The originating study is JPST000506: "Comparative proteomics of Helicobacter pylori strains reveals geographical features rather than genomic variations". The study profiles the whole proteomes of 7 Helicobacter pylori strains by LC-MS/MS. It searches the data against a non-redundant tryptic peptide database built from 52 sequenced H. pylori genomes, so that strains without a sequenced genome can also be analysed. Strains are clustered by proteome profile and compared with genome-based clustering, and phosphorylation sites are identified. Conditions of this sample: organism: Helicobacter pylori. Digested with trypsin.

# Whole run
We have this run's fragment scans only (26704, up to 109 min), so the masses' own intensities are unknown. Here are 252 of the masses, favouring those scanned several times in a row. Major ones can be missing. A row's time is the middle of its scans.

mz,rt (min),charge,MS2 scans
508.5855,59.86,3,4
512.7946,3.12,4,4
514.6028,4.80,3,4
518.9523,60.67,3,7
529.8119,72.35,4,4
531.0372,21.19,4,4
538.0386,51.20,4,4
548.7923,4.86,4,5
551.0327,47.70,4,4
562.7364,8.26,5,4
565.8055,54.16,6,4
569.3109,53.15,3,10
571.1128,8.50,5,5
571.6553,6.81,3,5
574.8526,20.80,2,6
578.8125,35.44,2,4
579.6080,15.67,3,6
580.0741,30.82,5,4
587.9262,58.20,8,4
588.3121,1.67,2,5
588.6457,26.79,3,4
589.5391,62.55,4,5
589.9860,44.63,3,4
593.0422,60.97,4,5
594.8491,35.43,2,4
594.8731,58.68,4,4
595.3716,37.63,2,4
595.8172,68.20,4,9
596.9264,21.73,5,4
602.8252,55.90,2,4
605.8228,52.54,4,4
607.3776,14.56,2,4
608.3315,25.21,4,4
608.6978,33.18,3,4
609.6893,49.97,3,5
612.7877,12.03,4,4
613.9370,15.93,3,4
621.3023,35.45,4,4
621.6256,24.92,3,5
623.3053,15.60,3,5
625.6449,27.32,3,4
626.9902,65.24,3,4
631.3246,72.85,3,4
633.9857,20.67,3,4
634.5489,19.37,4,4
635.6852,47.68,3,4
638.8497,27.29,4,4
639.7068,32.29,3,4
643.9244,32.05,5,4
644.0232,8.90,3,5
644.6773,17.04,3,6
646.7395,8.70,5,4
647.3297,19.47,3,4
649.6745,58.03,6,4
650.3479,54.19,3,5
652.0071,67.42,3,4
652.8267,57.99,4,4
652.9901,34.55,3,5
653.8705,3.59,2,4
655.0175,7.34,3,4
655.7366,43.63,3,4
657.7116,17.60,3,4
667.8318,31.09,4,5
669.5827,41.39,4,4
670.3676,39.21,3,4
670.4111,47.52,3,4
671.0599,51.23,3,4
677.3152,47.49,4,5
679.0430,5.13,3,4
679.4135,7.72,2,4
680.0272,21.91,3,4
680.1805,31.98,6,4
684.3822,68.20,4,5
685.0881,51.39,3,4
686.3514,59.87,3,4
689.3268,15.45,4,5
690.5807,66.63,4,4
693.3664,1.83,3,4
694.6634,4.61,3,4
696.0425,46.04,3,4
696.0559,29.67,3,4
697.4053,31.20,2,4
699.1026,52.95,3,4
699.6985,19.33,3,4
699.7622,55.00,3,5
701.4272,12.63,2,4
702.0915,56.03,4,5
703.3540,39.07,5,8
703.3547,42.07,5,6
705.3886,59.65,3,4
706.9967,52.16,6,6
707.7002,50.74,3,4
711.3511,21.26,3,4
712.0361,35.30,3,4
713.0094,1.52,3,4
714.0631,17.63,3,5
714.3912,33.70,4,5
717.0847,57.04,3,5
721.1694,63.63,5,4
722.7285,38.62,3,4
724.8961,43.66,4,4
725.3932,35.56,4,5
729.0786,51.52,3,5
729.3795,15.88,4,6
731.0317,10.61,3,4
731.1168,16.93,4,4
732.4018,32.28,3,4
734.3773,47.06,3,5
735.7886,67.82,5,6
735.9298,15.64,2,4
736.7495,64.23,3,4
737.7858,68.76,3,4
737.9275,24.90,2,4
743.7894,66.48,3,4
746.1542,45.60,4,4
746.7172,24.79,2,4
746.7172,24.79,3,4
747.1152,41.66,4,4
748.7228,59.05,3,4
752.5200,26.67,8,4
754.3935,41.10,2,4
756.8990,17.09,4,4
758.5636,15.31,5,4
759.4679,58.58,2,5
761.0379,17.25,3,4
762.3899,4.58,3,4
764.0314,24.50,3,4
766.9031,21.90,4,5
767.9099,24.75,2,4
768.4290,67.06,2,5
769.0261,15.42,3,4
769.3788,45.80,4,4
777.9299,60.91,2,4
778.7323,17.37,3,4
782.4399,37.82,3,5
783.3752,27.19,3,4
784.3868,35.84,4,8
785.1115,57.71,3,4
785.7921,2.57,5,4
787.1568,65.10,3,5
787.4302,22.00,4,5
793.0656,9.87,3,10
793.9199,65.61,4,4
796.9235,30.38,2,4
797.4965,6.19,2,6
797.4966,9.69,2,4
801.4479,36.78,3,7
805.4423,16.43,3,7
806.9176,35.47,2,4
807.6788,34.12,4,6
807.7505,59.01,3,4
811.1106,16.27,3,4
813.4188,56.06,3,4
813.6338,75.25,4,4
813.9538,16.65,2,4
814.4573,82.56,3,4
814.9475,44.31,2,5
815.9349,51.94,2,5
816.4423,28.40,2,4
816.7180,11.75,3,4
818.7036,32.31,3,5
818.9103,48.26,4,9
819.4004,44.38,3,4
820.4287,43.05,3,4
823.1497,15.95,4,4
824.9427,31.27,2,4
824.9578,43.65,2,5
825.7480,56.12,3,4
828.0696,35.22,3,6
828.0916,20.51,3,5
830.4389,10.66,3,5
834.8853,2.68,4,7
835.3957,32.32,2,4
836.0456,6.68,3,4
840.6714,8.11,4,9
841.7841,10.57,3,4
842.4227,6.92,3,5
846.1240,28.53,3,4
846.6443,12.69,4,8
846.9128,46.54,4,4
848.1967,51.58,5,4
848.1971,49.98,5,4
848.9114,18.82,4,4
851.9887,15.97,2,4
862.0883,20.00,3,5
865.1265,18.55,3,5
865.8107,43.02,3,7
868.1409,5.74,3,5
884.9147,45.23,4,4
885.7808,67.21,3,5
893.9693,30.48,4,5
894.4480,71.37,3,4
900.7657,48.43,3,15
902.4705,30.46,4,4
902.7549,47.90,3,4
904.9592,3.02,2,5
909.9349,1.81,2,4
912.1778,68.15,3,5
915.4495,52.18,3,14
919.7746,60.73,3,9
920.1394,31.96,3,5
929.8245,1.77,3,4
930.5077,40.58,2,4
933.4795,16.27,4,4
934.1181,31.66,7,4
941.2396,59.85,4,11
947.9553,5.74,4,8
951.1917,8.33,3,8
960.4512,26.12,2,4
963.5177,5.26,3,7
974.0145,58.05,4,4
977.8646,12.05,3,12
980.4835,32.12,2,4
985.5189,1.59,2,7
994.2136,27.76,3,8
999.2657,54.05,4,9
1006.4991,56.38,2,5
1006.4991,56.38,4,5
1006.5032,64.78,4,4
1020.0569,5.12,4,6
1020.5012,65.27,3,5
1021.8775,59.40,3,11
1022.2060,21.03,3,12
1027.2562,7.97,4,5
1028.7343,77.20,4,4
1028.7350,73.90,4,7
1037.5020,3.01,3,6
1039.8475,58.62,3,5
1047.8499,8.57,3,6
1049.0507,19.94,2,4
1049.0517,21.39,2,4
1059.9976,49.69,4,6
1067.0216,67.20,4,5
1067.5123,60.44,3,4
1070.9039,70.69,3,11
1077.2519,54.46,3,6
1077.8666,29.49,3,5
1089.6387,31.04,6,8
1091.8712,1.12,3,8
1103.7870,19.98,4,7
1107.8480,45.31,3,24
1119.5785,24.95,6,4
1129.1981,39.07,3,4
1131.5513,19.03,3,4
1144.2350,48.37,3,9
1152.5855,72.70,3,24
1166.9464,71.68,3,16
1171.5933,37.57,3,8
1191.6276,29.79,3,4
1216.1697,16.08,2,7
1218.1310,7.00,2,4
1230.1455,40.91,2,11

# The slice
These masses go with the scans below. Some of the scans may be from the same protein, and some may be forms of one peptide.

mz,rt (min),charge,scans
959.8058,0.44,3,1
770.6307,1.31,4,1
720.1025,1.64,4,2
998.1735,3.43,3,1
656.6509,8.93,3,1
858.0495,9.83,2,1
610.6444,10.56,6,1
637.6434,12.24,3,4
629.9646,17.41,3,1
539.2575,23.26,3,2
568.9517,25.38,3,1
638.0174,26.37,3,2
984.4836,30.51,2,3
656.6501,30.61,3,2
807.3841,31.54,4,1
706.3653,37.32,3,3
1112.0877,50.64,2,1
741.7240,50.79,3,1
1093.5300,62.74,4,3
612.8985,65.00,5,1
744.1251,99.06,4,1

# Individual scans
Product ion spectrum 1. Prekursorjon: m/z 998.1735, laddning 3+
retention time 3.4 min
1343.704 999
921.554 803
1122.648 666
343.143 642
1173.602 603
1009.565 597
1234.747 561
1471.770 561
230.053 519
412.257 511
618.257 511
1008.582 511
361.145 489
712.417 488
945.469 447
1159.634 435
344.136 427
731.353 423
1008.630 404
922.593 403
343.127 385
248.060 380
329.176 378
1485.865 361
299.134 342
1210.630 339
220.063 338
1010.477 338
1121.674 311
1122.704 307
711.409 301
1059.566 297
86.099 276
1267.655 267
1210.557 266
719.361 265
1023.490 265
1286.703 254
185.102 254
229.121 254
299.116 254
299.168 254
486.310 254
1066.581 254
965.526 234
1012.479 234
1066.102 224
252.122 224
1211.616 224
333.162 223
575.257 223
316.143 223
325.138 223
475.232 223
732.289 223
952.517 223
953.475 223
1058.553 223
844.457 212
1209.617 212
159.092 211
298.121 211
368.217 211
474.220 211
Peaks accounted for:
mz,ion
86.099,imm. L/I
159.092,imm. W
230.053,b2-H2O+
299.168,y6-NH3++
333.162,a3+
343.143,b3-H2O+
361.145,b3+
368.217,y3-NH3+
474.220,int. TWW
486.310,y4+
575.257,b5+
711.409,y7+
921.554,y9+
1008.582,y10+
1066.102,y20++
1121.674,y11+
1209.617,y22++
1234.747,y12+
1485.865,y15+
Assignment: C[Carbamidomethyl]SIVDTWWQTETGGHIISPLPGATPIR, probability 0.90
From: Acetyl-coenzyme A synthetase (acsA, O25686)

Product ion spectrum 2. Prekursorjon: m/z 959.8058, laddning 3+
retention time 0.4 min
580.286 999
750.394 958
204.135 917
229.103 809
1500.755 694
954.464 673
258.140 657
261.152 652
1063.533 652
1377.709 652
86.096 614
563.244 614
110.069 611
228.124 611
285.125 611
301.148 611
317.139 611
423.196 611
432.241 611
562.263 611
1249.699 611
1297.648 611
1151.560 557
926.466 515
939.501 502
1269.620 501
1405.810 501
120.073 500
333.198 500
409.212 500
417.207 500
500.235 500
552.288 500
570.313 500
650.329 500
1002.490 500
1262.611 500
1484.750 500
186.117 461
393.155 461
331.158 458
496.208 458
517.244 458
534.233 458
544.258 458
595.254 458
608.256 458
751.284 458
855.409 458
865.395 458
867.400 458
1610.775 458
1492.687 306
Peaks accounted for:
mz,ion
86.096,imm. L/I
110.069,imm. H
204.135,y2+
301.148,y3-H2O+
333.198,int. FGK
393.155,int. MNF
432.241,y4+
552.288,a5+
562.263,b5-H2O+
563.244,b5-NH3+
580.286,b5+
855.409,b7+
926.466,b15-NH3++
1002.490,b8+
1262.611,b10+
1377.709,b11+
1500.755,y13+
Assignment: INNTHFQFLFDFGMRMNFGKLDGK, probability 0.90
From: a variant or close relative of Adhesin (alpA, A0PAQ8)

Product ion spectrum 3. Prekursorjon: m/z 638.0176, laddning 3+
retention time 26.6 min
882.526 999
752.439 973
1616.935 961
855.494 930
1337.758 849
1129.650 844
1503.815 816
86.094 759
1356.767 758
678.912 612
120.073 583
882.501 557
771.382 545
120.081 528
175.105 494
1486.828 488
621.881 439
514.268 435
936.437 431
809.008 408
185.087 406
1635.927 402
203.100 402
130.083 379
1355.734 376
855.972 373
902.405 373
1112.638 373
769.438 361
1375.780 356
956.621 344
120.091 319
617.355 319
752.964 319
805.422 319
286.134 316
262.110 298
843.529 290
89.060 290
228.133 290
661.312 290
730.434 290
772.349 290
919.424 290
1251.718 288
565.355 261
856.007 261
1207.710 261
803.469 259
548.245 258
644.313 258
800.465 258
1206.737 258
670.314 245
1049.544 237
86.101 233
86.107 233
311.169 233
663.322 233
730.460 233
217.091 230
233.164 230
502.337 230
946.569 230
Peaks accounted for:
mz,ion
86.094,imm. L/I
130.083,y1-NH3+
175.105,a2+
185.087,b2-H2O+
203.100,b2+
286.134,b3-H2O+
502.337,y4+
617.355,y5+
730.434,y6+
769.438,y13++
843.529,y7+
855.494,y15++
856.007,y15++ 13C
956.621,y8+
1206.737,y10+
1337.758,y11+
Assignment: TTTASLMYSLLLDLNKK, probability 0.99
From: UDP-N-acetylmuramoyl-L-alanyl-D-glutamate--2,6-diaminopimelate ligase (murE, A0ABD7CEY3)

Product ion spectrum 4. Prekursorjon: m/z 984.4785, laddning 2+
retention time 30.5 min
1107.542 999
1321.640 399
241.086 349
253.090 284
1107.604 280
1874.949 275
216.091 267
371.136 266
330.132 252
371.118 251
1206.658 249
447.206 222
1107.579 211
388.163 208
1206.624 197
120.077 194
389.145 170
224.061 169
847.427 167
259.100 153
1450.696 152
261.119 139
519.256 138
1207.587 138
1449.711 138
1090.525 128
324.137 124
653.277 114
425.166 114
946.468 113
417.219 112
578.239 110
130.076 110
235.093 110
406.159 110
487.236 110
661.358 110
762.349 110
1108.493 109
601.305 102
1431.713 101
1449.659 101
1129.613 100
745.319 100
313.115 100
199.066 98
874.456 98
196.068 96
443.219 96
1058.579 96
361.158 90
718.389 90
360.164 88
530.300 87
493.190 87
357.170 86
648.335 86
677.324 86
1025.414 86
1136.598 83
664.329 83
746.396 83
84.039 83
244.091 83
Peaks accounted for:
mz,ion
241.086,b2-H2O+
259.100,b2+
388.163,b3-H2O+
389.145,b3-NH3+
406.159,b3+
417.219,y3+
447.206,int. PYW
487.236,int. MLQN
519.256,b4+
530.300,y4+
578.239,int. PYWM
661.358,y5+
745.319,b6-NH3+
762.349,b6+
847.427,y6+
1090.525,y8-NH3+
1107.542,y8+
1206.624,y9+
1321.640,y10+
1431.713,y11-H2O+
1449.711,y11+
1450.696,y11+ 13C
Assignment: [Carbamidomethyl]-NSFLQDVPYWMLQNR, probability 0.70
From: Tumor necrosis factor alpha-inducing protein (AA977_02720, A0A1A9HEG3), if the peptide is right

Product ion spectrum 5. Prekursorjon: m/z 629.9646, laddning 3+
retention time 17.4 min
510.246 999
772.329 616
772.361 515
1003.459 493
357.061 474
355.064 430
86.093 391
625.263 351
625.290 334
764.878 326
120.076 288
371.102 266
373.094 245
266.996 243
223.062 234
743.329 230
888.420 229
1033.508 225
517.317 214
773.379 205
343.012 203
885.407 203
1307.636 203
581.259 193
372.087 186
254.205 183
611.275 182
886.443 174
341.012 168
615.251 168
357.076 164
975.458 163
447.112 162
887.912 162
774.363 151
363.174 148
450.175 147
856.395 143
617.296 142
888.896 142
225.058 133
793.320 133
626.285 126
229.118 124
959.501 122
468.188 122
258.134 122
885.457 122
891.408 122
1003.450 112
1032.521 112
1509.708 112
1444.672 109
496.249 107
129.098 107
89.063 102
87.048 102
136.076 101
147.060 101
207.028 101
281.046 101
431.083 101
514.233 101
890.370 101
Peaks accounted for:
mz,ion
86.093,imm. L/I
229.118,b2+
363.174,y3+
468.188,int. N[Deamidated]NTH
510.246,y4+
514.233,int. THFQ
581.259,b5+
625.263,y5+
764.878,y12-NH3++
772.329,y6+
773.379,y12++
856.395,b7+
885.407,y7+
887.912,y14++
888.420,y14++ 13C
975.458,a8+
1003.459,b8+
1032.521,y8+
1307.636,y10+
1444.672,y11+
Assignment: IN[Deamidated]NTHFQFLFDFGMR, probability 0.95
From: a variant or close relative of Adhesin (alpA, A0PAQ8)

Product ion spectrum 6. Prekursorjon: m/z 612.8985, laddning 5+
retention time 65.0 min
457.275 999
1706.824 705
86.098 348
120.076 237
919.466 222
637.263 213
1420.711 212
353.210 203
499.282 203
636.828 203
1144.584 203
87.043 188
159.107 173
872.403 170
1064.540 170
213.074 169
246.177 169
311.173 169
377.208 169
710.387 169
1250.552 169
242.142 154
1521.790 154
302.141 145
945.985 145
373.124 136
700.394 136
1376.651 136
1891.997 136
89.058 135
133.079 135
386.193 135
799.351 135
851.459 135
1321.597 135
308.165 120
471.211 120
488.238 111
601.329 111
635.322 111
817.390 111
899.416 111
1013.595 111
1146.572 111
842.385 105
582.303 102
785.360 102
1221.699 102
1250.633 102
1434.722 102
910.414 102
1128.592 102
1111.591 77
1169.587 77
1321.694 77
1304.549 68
Peaks accounted for:
mz,ion
86.098,imm. L/I
159.107,a2+
246.177,y2+
302.141,b3+
311.173,int. PNV
457.275,y4+
636.828,y11++
637.263,b6+
710.387,y12++
945.985,y17++
1144.584,y10+
1706.824,y15+
Assignment: SVDMGFFSGIQLAGETFQSTLRDDPNVK via the M+1 peak, probability 0.80; SVDMGFFSGIQ[Deamidated]LAGETFQSTLRDDPNVK, probability 0.10
Either deamidation, or the instrument picked a heavier isotope.
From: Adhesin (alpA, A0PAQ8)

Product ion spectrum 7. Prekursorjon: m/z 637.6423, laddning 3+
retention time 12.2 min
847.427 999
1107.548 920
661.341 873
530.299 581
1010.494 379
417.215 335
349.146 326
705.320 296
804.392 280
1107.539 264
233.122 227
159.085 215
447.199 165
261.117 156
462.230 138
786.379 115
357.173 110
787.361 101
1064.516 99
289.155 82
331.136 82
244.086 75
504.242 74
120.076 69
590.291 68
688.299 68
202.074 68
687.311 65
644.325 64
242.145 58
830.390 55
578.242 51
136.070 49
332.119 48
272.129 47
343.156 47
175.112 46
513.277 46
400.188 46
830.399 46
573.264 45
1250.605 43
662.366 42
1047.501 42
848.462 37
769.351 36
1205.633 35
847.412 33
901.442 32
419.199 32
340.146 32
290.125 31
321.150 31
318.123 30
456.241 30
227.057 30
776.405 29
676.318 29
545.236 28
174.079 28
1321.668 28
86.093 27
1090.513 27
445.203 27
Peaks accounted for:
mz,ion
175.112,y1+
202.074,b2+
242.145,int. LQ
272.129,y2-NH3+
289.155,y2+
318.123,int. WM
321.150,a3+
331.136,b3-H2O+
332.119,b3-NH3+
343.156,int. QDV
349.146,b3+
357.173,int. LQD
400.188,y3-NH3+
417.215,y3+
445.203,b4-NH3+
447.199,int. PYW
456.241,int. LQDV
462.230,b4+
504.242,int. FLQD
513.277,y4-NH3+
530.299,y4+
573.264,b5-NH3+
578.242,int. PYWM
590.291,b5+
644.325,y5-NH3+
661.341,y5+
687.311,b6-H2O+
688.299,b6-NH3+
705.320,b6+
786.379,b7-H2O+
787.361,b7-NH3+
804.392,b7+
830.399,y6-NH3+
847.427,y6+
901.442,b8+
1010.494,y7+
1047.501,b9-NH3+
1064.516,b9+
1090.513,y8-NH3+
1107.539,y8+
1250.605,b10+
1321.668,y10+
Assignment: NSFLQDVPYWMLQNR, probability 0.99
From: Tumor necrosis factor alpha-inducing protein (AA977_02720, A0A1A9HEG3)

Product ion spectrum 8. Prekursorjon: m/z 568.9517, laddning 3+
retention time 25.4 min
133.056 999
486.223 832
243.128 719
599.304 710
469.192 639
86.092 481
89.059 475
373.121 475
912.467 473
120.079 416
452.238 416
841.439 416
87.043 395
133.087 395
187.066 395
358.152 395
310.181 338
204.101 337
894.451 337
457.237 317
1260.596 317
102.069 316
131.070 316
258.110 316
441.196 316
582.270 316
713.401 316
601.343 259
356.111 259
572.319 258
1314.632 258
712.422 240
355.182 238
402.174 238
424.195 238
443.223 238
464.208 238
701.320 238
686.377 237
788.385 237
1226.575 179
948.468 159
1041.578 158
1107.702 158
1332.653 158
Peaks accounted for:
mz,ion
120.079,imm. F
133.056,y1+
187.066,y2-NH3+
204.101,y2+
258.110,y3-NH3+
356.111,b3-NH3+
373.121,b3+
469.192,b4-NH3+
486.223,b4+
582.270,b5-NH3+
599.304,b5+
841.439,b7+
894.451,b8-H2O+
912.467,b8+
1260.596,b11+
1314.632,b12-NH3+
Assignment: QDELLLEAFNSAVAAN, probability 0.99
From: Adhesin (alpA, A0PAQ8)

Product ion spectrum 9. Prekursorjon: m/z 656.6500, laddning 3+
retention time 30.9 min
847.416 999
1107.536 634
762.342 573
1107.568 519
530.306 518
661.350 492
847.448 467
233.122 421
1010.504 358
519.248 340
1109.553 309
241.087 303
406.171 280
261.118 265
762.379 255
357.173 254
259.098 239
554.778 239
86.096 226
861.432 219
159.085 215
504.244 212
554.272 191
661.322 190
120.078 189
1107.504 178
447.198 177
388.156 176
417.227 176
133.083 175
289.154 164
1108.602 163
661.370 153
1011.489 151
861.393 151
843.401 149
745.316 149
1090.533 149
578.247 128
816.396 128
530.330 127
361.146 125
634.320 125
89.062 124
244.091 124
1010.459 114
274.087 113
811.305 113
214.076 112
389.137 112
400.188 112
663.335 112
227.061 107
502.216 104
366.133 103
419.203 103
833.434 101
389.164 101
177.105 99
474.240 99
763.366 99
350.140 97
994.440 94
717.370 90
Relative to scan 7, this peptide measures about 57.02 Da heavier. Shared peaks include scan 7's y2+, y4+, y5+, y6+, y7+ and y8+. Moved by the same mass: scan 7's b2+ to 259.098, b3+ to 406.171, b4+ to 519.248, b6+ to 762.342.
Peaks accounted for:
mz,ion
86.096,imm. L/I
120.078,imm. F
241.087,b2-H2O+
244.091,int. QD
259.098,b2+
261.118,int. PY
289.154,y2+
357.173,int. LQD
388.156,b3-H2O+
389.137,b3-NH3+
389.164,b3-H2O+ 13C
400.188,y3-NH3+
406.171,b3+
417.227,y3+
447.198,int. PYW
502.216,b4-NH3+
504.244,int. FLQD
519.248,b4+
530.306,y4+
554.272,y8++
554.778,y8++ 13C
578.247,int. PYWM
661.322,y10++
661.350,y5+
745.316,b6-NH3+
762.342,b6+
843.401,b7-H2O+
847.416,y6+
861.393,b7+
1010.504,y7+
1090.533,y8-NH3+
1107.536,y8+
Assignment: [Carbamidomethyl]-NSFLQDVPYWMLQNR, probability 0.55
From: Tumor necrosis factor alpha-inducing protein (AA977_02720, A0A1A9HEG3), if the peptide is right

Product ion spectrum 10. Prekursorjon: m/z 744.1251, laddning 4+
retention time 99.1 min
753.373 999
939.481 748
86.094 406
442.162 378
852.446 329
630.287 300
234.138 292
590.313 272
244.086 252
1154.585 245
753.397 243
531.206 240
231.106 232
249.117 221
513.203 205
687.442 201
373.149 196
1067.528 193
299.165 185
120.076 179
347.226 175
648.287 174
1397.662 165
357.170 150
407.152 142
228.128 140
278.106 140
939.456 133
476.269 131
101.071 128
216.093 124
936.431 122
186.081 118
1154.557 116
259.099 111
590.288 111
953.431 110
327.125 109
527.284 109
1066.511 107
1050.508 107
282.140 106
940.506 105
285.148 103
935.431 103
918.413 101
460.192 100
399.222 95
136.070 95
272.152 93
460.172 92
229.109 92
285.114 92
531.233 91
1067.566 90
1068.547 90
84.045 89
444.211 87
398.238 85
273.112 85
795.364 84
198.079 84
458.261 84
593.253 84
Peaks accounted for:
mz,ion
84.045,imm. E-H2O
86.094,imm. L/I
101.071,imm. Q
216.093,int. QS
234.138,y2+
249.117,a2+
299.165,int. QGI
347.226,y3+
357.170,int. IDQ
373.149,b3-H2O+
398.238,int. GLVQ
399.222,int. GIID
407.152,int. YNE
444.211,int. IDQS
458.261,y4-H2O+
460.172,b4-H2O+
476.269,y4+
531.206,b5-H2O+
590.313,y5+
630.287,b6-H2O+
648.287,b6+
753.373,y6+
795.364,b7+
852.446,y7+
935.431,b9-H2O+
936.431,b9-H2O+ 13C
939.481,y8+
953.431,b9+
1050.508,y9-NH3+
1066.511,b10+
1067.528,y9+
1068.547,y9+ 13C
1154.557,y10+
1154.585,y21-H2O++
1397.662,y12+
Assignment: EFNSAVFTGLVQGIIDQSQSVYNELSK, probability 0.99
From: a variant or close relative of Adhesin (alpA, A0PAQ8)

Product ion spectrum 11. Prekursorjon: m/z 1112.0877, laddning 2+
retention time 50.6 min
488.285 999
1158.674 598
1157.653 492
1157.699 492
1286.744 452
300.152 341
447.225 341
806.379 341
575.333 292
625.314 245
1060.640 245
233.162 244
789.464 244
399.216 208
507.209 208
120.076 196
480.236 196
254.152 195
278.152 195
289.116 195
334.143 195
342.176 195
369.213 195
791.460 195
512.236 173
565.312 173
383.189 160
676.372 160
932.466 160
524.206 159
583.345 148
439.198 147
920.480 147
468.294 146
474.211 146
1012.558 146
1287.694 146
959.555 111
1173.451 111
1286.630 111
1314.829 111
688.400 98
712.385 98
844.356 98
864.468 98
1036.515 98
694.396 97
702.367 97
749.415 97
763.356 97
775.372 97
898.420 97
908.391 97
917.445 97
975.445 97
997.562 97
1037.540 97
Peaks accounted for:
mz,ion
278.152,y2+
300.152,b3+
369.213,int. PTGL
399.216,int. TLSP
447.225,b4+
488.285,y4+
575.333,y5+
583.345,int. PTGLTL
688.400,y6+
789.464,y7+
806.379,b7-H2O+
959.555,y9+
1060.640,y10+
1157.653,y11+
1158.674,y11+ 13C
1286.744,y12+
Assignment: ADLFFTELEPTGLTLSPIMK, probability 0.99
From: ABC transporter permease (HG562_03000, A0AAE7TSF0)

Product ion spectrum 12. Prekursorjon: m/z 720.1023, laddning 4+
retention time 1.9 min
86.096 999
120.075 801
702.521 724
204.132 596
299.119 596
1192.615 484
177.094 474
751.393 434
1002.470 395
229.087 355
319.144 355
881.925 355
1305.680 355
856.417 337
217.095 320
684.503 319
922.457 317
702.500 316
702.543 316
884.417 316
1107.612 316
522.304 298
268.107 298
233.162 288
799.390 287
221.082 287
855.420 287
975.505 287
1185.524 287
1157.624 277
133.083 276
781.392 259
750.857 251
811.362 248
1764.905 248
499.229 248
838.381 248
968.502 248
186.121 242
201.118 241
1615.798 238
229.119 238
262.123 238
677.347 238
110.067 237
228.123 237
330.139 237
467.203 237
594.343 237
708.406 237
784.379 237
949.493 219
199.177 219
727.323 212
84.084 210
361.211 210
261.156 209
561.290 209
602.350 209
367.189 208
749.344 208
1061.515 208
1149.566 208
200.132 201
Same neutral mass as scan 2, at another charge. Shared peaks include that scan's b7+, b8+ and y2+.
Peaks accounted for:
mz,ion
86.096,imm. L/I
186.121,y2-H2O+
200.132,a2+
204.132,y2+
319.144,int. NFG
330.139,int. NNT
467.203,int. NNTH
677.347,y12++
750.857,y13++
799.390,y14-H2O++
838.381,b7-NH3+
855.420,b7+
881.925,y15++
1002.470,b8+
1149.566,y19++
1615.798,y14+
Assignment: INNTHFQFLFDFGMRMNFGKLDGK, probability 0.90
From: a variant or close relative of Adhesin (alpA, A0PAQ8)

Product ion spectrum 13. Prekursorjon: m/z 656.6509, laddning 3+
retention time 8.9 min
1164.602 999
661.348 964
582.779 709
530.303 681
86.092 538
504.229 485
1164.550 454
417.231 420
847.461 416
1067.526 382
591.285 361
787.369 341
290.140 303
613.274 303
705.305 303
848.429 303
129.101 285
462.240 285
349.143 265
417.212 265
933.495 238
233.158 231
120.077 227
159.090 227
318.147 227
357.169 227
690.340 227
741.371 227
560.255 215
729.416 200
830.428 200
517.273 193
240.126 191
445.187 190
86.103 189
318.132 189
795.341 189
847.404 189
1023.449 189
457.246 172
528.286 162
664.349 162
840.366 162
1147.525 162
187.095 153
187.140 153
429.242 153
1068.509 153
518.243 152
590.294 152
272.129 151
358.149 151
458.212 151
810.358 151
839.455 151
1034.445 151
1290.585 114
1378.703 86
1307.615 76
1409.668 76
Peaks accounted for: -
Assignment: not identified

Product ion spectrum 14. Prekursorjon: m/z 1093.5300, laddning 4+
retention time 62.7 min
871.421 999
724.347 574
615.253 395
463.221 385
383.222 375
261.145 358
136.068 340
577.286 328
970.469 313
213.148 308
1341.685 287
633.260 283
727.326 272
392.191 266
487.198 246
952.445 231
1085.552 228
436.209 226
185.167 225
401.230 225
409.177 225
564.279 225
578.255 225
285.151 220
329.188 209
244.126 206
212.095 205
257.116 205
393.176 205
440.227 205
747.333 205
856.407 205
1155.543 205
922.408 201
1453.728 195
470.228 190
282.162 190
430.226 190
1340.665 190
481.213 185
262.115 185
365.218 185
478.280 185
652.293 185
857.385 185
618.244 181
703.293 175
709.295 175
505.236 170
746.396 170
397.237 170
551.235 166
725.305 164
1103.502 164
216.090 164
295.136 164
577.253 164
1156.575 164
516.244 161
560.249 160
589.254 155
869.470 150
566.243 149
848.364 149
Peaks accounted for:
mz,ion
185.167,a2+
244.126,y2-NH3+
261.145,y2+
285.151,int. ANV
383.222,b4-H2O+
392.191,y3+
401.230,b4+
436.209,y7++
463.221,y4+
487.198,int. PNM[Oxidation]Q
560.249,y5-NH3+
577.286,y5+
615.253,int. PNM[Oxidation]QQ
724.347,y6+
869.470,b9-H2O+
871.421,y7+
970.469,y8+
1155.543,y10+
1340.665,y12+
1341.685,y12+ 13C
1453.728,y13+
Assignment: VLSTIGSQTNYGTNTNFPNM[Oxidation]QQQLTYLNAANVFFNAMNK, probability 0.90
From: Adhesin (alpA, A0PAQ8)

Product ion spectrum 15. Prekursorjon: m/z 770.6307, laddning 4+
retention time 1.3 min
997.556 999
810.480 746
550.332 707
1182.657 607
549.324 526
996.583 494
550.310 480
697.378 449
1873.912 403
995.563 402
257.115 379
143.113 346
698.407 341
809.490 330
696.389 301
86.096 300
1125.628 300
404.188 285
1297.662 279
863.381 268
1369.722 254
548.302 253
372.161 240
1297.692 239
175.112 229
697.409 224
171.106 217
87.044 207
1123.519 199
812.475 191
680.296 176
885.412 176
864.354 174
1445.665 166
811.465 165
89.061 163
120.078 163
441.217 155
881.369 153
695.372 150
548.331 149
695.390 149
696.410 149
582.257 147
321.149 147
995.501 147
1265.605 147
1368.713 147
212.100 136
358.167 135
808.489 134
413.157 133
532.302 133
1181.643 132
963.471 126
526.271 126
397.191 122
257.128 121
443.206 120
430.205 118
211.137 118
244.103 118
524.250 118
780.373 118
Peaks accounted for:
mz,ion
86.096,imm. L/I
120.078,imm. F
257.128,b2+
358.167,y3-NH3+
404.188,b3+
443.206,y7++
680.296,b5+
863.381,b7-H2O+
864.354,b7-NH3+
881.369,b7+
885.412,y7+
1123.519,y9+
1445.665,y12+
1873.912,y16+
Assignment: [Carbamidomethyl]-AQFFENSVLLPAFINAHTHFEFSNNK, probability 0.40
From: Adenosine deaminase (HP_0267, O25046), if the peptide is right

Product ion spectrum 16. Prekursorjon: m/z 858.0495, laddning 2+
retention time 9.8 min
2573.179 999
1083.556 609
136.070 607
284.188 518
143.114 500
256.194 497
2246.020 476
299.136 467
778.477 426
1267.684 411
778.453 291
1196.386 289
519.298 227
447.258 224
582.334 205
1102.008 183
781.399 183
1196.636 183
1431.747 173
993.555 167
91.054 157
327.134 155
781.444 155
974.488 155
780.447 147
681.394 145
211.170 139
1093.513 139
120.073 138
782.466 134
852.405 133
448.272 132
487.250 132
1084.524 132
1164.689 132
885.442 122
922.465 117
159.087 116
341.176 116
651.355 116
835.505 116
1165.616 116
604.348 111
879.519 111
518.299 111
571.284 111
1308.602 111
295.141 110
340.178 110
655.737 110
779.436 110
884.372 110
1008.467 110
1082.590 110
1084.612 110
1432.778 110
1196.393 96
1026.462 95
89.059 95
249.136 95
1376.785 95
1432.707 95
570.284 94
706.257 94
Peaks accounted for: -
Assignment: unassigned

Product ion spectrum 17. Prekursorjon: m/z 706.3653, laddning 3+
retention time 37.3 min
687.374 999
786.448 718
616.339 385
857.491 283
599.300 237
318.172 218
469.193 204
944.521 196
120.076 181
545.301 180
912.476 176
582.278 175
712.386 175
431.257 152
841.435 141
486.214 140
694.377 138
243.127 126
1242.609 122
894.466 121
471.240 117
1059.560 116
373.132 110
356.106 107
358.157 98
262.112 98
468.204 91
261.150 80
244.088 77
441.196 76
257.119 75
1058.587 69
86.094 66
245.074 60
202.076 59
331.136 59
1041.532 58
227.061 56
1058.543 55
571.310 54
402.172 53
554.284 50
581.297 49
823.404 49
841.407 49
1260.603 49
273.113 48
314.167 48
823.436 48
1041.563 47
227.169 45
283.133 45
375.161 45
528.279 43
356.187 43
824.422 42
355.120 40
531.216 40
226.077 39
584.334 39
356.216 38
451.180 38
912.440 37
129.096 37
Against scan 8, the neutral mass is about 412.24 Da heavier. Shared peaks include scan 8's b4+, b5+, b7+, b8+ and b11+. Moved by the same mass: that scan's y1+ to 545.301 (y5+ here), y2+ to 616.339 (y6+ here).
Peaks accounted for:
mz,ion
86.094,imm. L/I
226.077,b2-H2O+
227.061,b2-NH3+
244.088,b2+
245.074,int. DE
257.119,int. AAN
261.150,y2+
262.112,int. FN
273.113,int. NSA
314.167,int. LEA
318.172,y3+
355.120,b3-H2O+
356.106,b3-NH3+
356.187,int. VAAN
356.216,int. ELL
358.157,int. DEL
373.132,b3+
431.257,y4+
468.204,b4-H2O+
469.193,b4-NH3+
471.240,int. DELL
486.214,b4+
528.279,y5-NH3+
545.301,y5+
571.310,a5+
581.297,b5-H2O+
582.278,b5-NH3+
599.300,b5+
616.339,y6+
687.374,y7+
694.377,b6-H2O+
712.386,b6+
786.448,y8+
823.404,b7-H2O+
824.422,b7-NH3+
841.435,b7+
857.491,y9+
894.466,b8-H2O+
912.476,b8+
944.521,y10+
1041.532,b9-H2O+
1058.543,y11+
1059.560,b9+
1242.609,b11-H2O+
1260.603,b11+
Assignment: QDELLLEAFNSAVAANIGNK, probability 0.99
From: Adhesin (alpA, A0PAQ8)

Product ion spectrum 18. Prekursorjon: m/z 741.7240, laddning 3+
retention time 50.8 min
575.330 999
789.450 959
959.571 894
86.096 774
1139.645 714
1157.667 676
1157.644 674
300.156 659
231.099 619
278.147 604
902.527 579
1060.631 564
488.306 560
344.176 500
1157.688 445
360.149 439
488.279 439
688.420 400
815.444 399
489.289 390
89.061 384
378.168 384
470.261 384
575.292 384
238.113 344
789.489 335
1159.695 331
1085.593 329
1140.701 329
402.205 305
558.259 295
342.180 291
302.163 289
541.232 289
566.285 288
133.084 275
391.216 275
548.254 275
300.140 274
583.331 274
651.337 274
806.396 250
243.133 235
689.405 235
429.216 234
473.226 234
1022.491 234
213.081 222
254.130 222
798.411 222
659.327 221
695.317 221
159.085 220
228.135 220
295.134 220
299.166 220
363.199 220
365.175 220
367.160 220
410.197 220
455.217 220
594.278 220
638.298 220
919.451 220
The same neutral mass as scan 11, in a different charge state and at about the same time. The peaks in common include that scan's b3+, y2+, y4+, y5+, y7+, y9+, y10+ and y11+.
Peaks accounted for:
mz,ion
86.096,imm. L/I
231.099,int. TE
243.133,int. EL
278.147,y2+
300.156,b3+
342.180,int. PIM
378.168,int. FTE
429.216,b4-H2O+
470.261,int. PTGLT
473.226,int. TELE
488.279,y4+
575.330,y5+
594.278,b5+
688.420,y6+
695.317,b6+
789.450,y7+
806.396,b7-H2O+
815.444,y15++
902.527,y8+
919.451,b8-H2O+
959.571,y9+
1060.631,y10+
1139.645,y11-H2O+
1157.667,y11+
Assignment: ADLFFTELEPTGLTLSPIMK, probability 0.99
From: ABC transporter permease (HG562_03000, A0AAE7TSF0)

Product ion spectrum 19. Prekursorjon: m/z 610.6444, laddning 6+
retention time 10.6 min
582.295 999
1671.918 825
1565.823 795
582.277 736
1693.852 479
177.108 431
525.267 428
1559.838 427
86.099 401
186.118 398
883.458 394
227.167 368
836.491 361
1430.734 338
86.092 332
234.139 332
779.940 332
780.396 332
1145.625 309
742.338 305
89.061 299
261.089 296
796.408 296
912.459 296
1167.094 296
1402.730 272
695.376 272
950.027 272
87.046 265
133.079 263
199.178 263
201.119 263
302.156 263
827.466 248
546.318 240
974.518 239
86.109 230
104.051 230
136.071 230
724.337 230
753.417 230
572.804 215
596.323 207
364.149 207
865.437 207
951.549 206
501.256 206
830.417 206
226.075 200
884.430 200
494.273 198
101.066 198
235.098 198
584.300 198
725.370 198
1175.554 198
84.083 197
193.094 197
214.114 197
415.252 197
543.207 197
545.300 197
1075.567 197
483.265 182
Peaks accounted for: -
Assignment: none found

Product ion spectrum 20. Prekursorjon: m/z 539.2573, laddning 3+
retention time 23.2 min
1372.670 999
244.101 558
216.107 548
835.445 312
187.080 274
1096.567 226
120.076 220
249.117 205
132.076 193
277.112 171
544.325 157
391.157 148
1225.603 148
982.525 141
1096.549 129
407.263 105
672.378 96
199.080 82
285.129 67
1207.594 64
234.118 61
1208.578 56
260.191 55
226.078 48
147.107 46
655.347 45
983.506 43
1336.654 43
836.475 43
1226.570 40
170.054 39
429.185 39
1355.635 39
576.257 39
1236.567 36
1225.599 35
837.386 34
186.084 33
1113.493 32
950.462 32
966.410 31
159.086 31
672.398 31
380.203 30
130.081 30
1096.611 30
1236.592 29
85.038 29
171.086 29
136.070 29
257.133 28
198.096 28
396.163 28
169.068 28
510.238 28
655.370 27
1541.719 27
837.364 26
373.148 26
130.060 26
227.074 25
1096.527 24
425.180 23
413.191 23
Peaks accounted for:
mz,ion
216.107,a2+
244.101,b2+
260.191,y2+
285.129,int. HF
373.148,int. FEN-H2O
391.157,int. FEN
407.263,y3+
413.191,int. QHF
425.180,int. NFY
429.185,int. YQH
544.325,y4+
576.257,int. FYQH
655.347,y5-NH3+
672.378,y5+
835.445,y6+
982.525,y7+
1096.549,y8+
1207.594,y9-H2O+
1208.578,y9-NH3+
1225.599,y9+
1355.635,y10-NH3+
1372.670,y10+
1541.719,y11-NH3+
Assignment: GWFENFYQHFLK, probability 0.99
From: Adenosine deaminase (HP_0267, O25046)

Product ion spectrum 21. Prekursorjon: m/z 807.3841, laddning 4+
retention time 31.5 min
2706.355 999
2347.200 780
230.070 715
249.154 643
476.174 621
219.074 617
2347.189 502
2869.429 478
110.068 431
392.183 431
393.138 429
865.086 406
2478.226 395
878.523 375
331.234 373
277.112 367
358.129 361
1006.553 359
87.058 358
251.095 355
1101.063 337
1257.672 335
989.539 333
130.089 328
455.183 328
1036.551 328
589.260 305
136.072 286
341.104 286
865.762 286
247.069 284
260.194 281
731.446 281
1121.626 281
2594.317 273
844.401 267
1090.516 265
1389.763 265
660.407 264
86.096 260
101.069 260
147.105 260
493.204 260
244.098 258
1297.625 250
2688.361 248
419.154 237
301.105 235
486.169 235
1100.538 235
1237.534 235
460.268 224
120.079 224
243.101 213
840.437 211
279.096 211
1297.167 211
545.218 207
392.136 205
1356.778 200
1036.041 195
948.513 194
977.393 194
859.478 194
Peaks accounted for:
mz,ion
86.096,imm. L/I
87.058,imm. N
101.069,a2+
120.079,imm. F
130.089,y1-NH3+
243.101,b3+
260.194,y2+
279.096,int. DY
331.234,y3+
341.104,b4-NH3+
358.129,b4+
392.183,int. DYI
393.138,int. NDY
460.268,y4+
493.204,int. FEDT
660.407,y6+
731.446,y7+
859.478,y15++
865.086,y22+++
878.523,y8+
989.539,y9-NH3+
1006.553,y9+
1036.041,y18++
1036.551,y18++ 13C
1100.538,y19++
1257.672,y11+
1297.167,y22++
1356.778,y12+
2347.189,y20+
2478.226,y21+
2688.361,y23-H2O+
2706.355,y23+
2869.429,y24+
Assignment: GANDYIDMFEDTHTLFVHNQFASLEALK, probability 0.99
From: a variant or close relative of Adenosine deaminase (HP_0267, O25046)

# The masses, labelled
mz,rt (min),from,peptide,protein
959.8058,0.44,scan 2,INNTHFQFLFDFGMRMNFGKLDGK,a variant or close relative of alpA
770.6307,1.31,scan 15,[Carbamidomethyl]-AQFFENSVLLPAFINAHTHFEFSNNK (only a guess),"HP_0267, if the peptide is right"
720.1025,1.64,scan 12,INNTHFQFLFDFGMRMNFGKLDGK,a variant or close relative of alpA
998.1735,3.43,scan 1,C[Carbamidomethyl]SIVDTWWQTETGGHIISPLPGATPIR,acsA
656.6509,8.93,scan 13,no label,-
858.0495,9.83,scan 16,no label,-
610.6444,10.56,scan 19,no label,-
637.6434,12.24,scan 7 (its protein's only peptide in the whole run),NSFLQDVPYWMLQNR,Tumor necrosis factor alpha-inducing protein (A0A1A9HEG3) (rests on one peptide)
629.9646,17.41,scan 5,IN[Deamidated]NTHFQFLFDFGMR,a variant or close relative of alpA
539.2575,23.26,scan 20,GWFENFYQHFLK,HP_0267
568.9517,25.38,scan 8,QDELLLEAFNSAVAAN,alpA
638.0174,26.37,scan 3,TTTASLMYSLLLDLNKK,murE
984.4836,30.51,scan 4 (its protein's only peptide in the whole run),[Carbamidomethyl]-NSFLQDVPYWMLQNR (uncertain),"Tumor necrosis factor alpha-inducing protein (A0A1A9HEG3), if the peptide is right (rests on one peptide)"
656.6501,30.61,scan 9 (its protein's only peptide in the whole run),[Carbamidomethyl]-NSFLQDVPYWMLQNR (uncertain),"Tumor necrosis factor alpha-inducing protein (A0A1A9HEG3), if the peptide is right (rests on one peptide)"
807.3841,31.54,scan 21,GANDYIDMFEDTHTLFVHNQFASLEALK,a variant or close relative of HP_0267
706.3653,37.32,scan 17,QDELLLEAFNSAVAANIGNK,alpA
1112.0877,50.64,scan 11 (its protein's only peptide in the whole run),ADLFFTELEPTGLTLSPIMK,ABC transporter permease (A0AAE7TSF0) (rests on one peptide)
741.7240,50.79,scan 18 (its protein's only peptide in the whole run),ADLFFTELEPTGLTLSPIMK,ABC transporter permease (A0AAE7TSF0) (rests on one peptide)
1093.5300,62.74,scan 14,VLSTIGSQTNYGTNTNFPNM[Oxidation]QQQLTYLNAANVFFNAMNK,alpA
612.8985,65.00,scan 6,SVDMGFFSGIQLAGETFQSTLRDDPNVK via the M+1 peak (uncertain),alpA
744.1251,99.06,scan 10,EFNSAVFTGLVQGIIDQSQSVYNELSK,a variant or close relative of alpA

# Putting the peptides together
- Scans 2, 5, 6, 8, 10, 12, 14 and 17: 7 peptides of Adhesin (alpA, A0PAQ8) or of its close relatives.
- Scans 20 and 21: 2 peptides of Adenosine deaminase (HP_0267, O25046) or of its close relatives. Scan 15 may belong here too.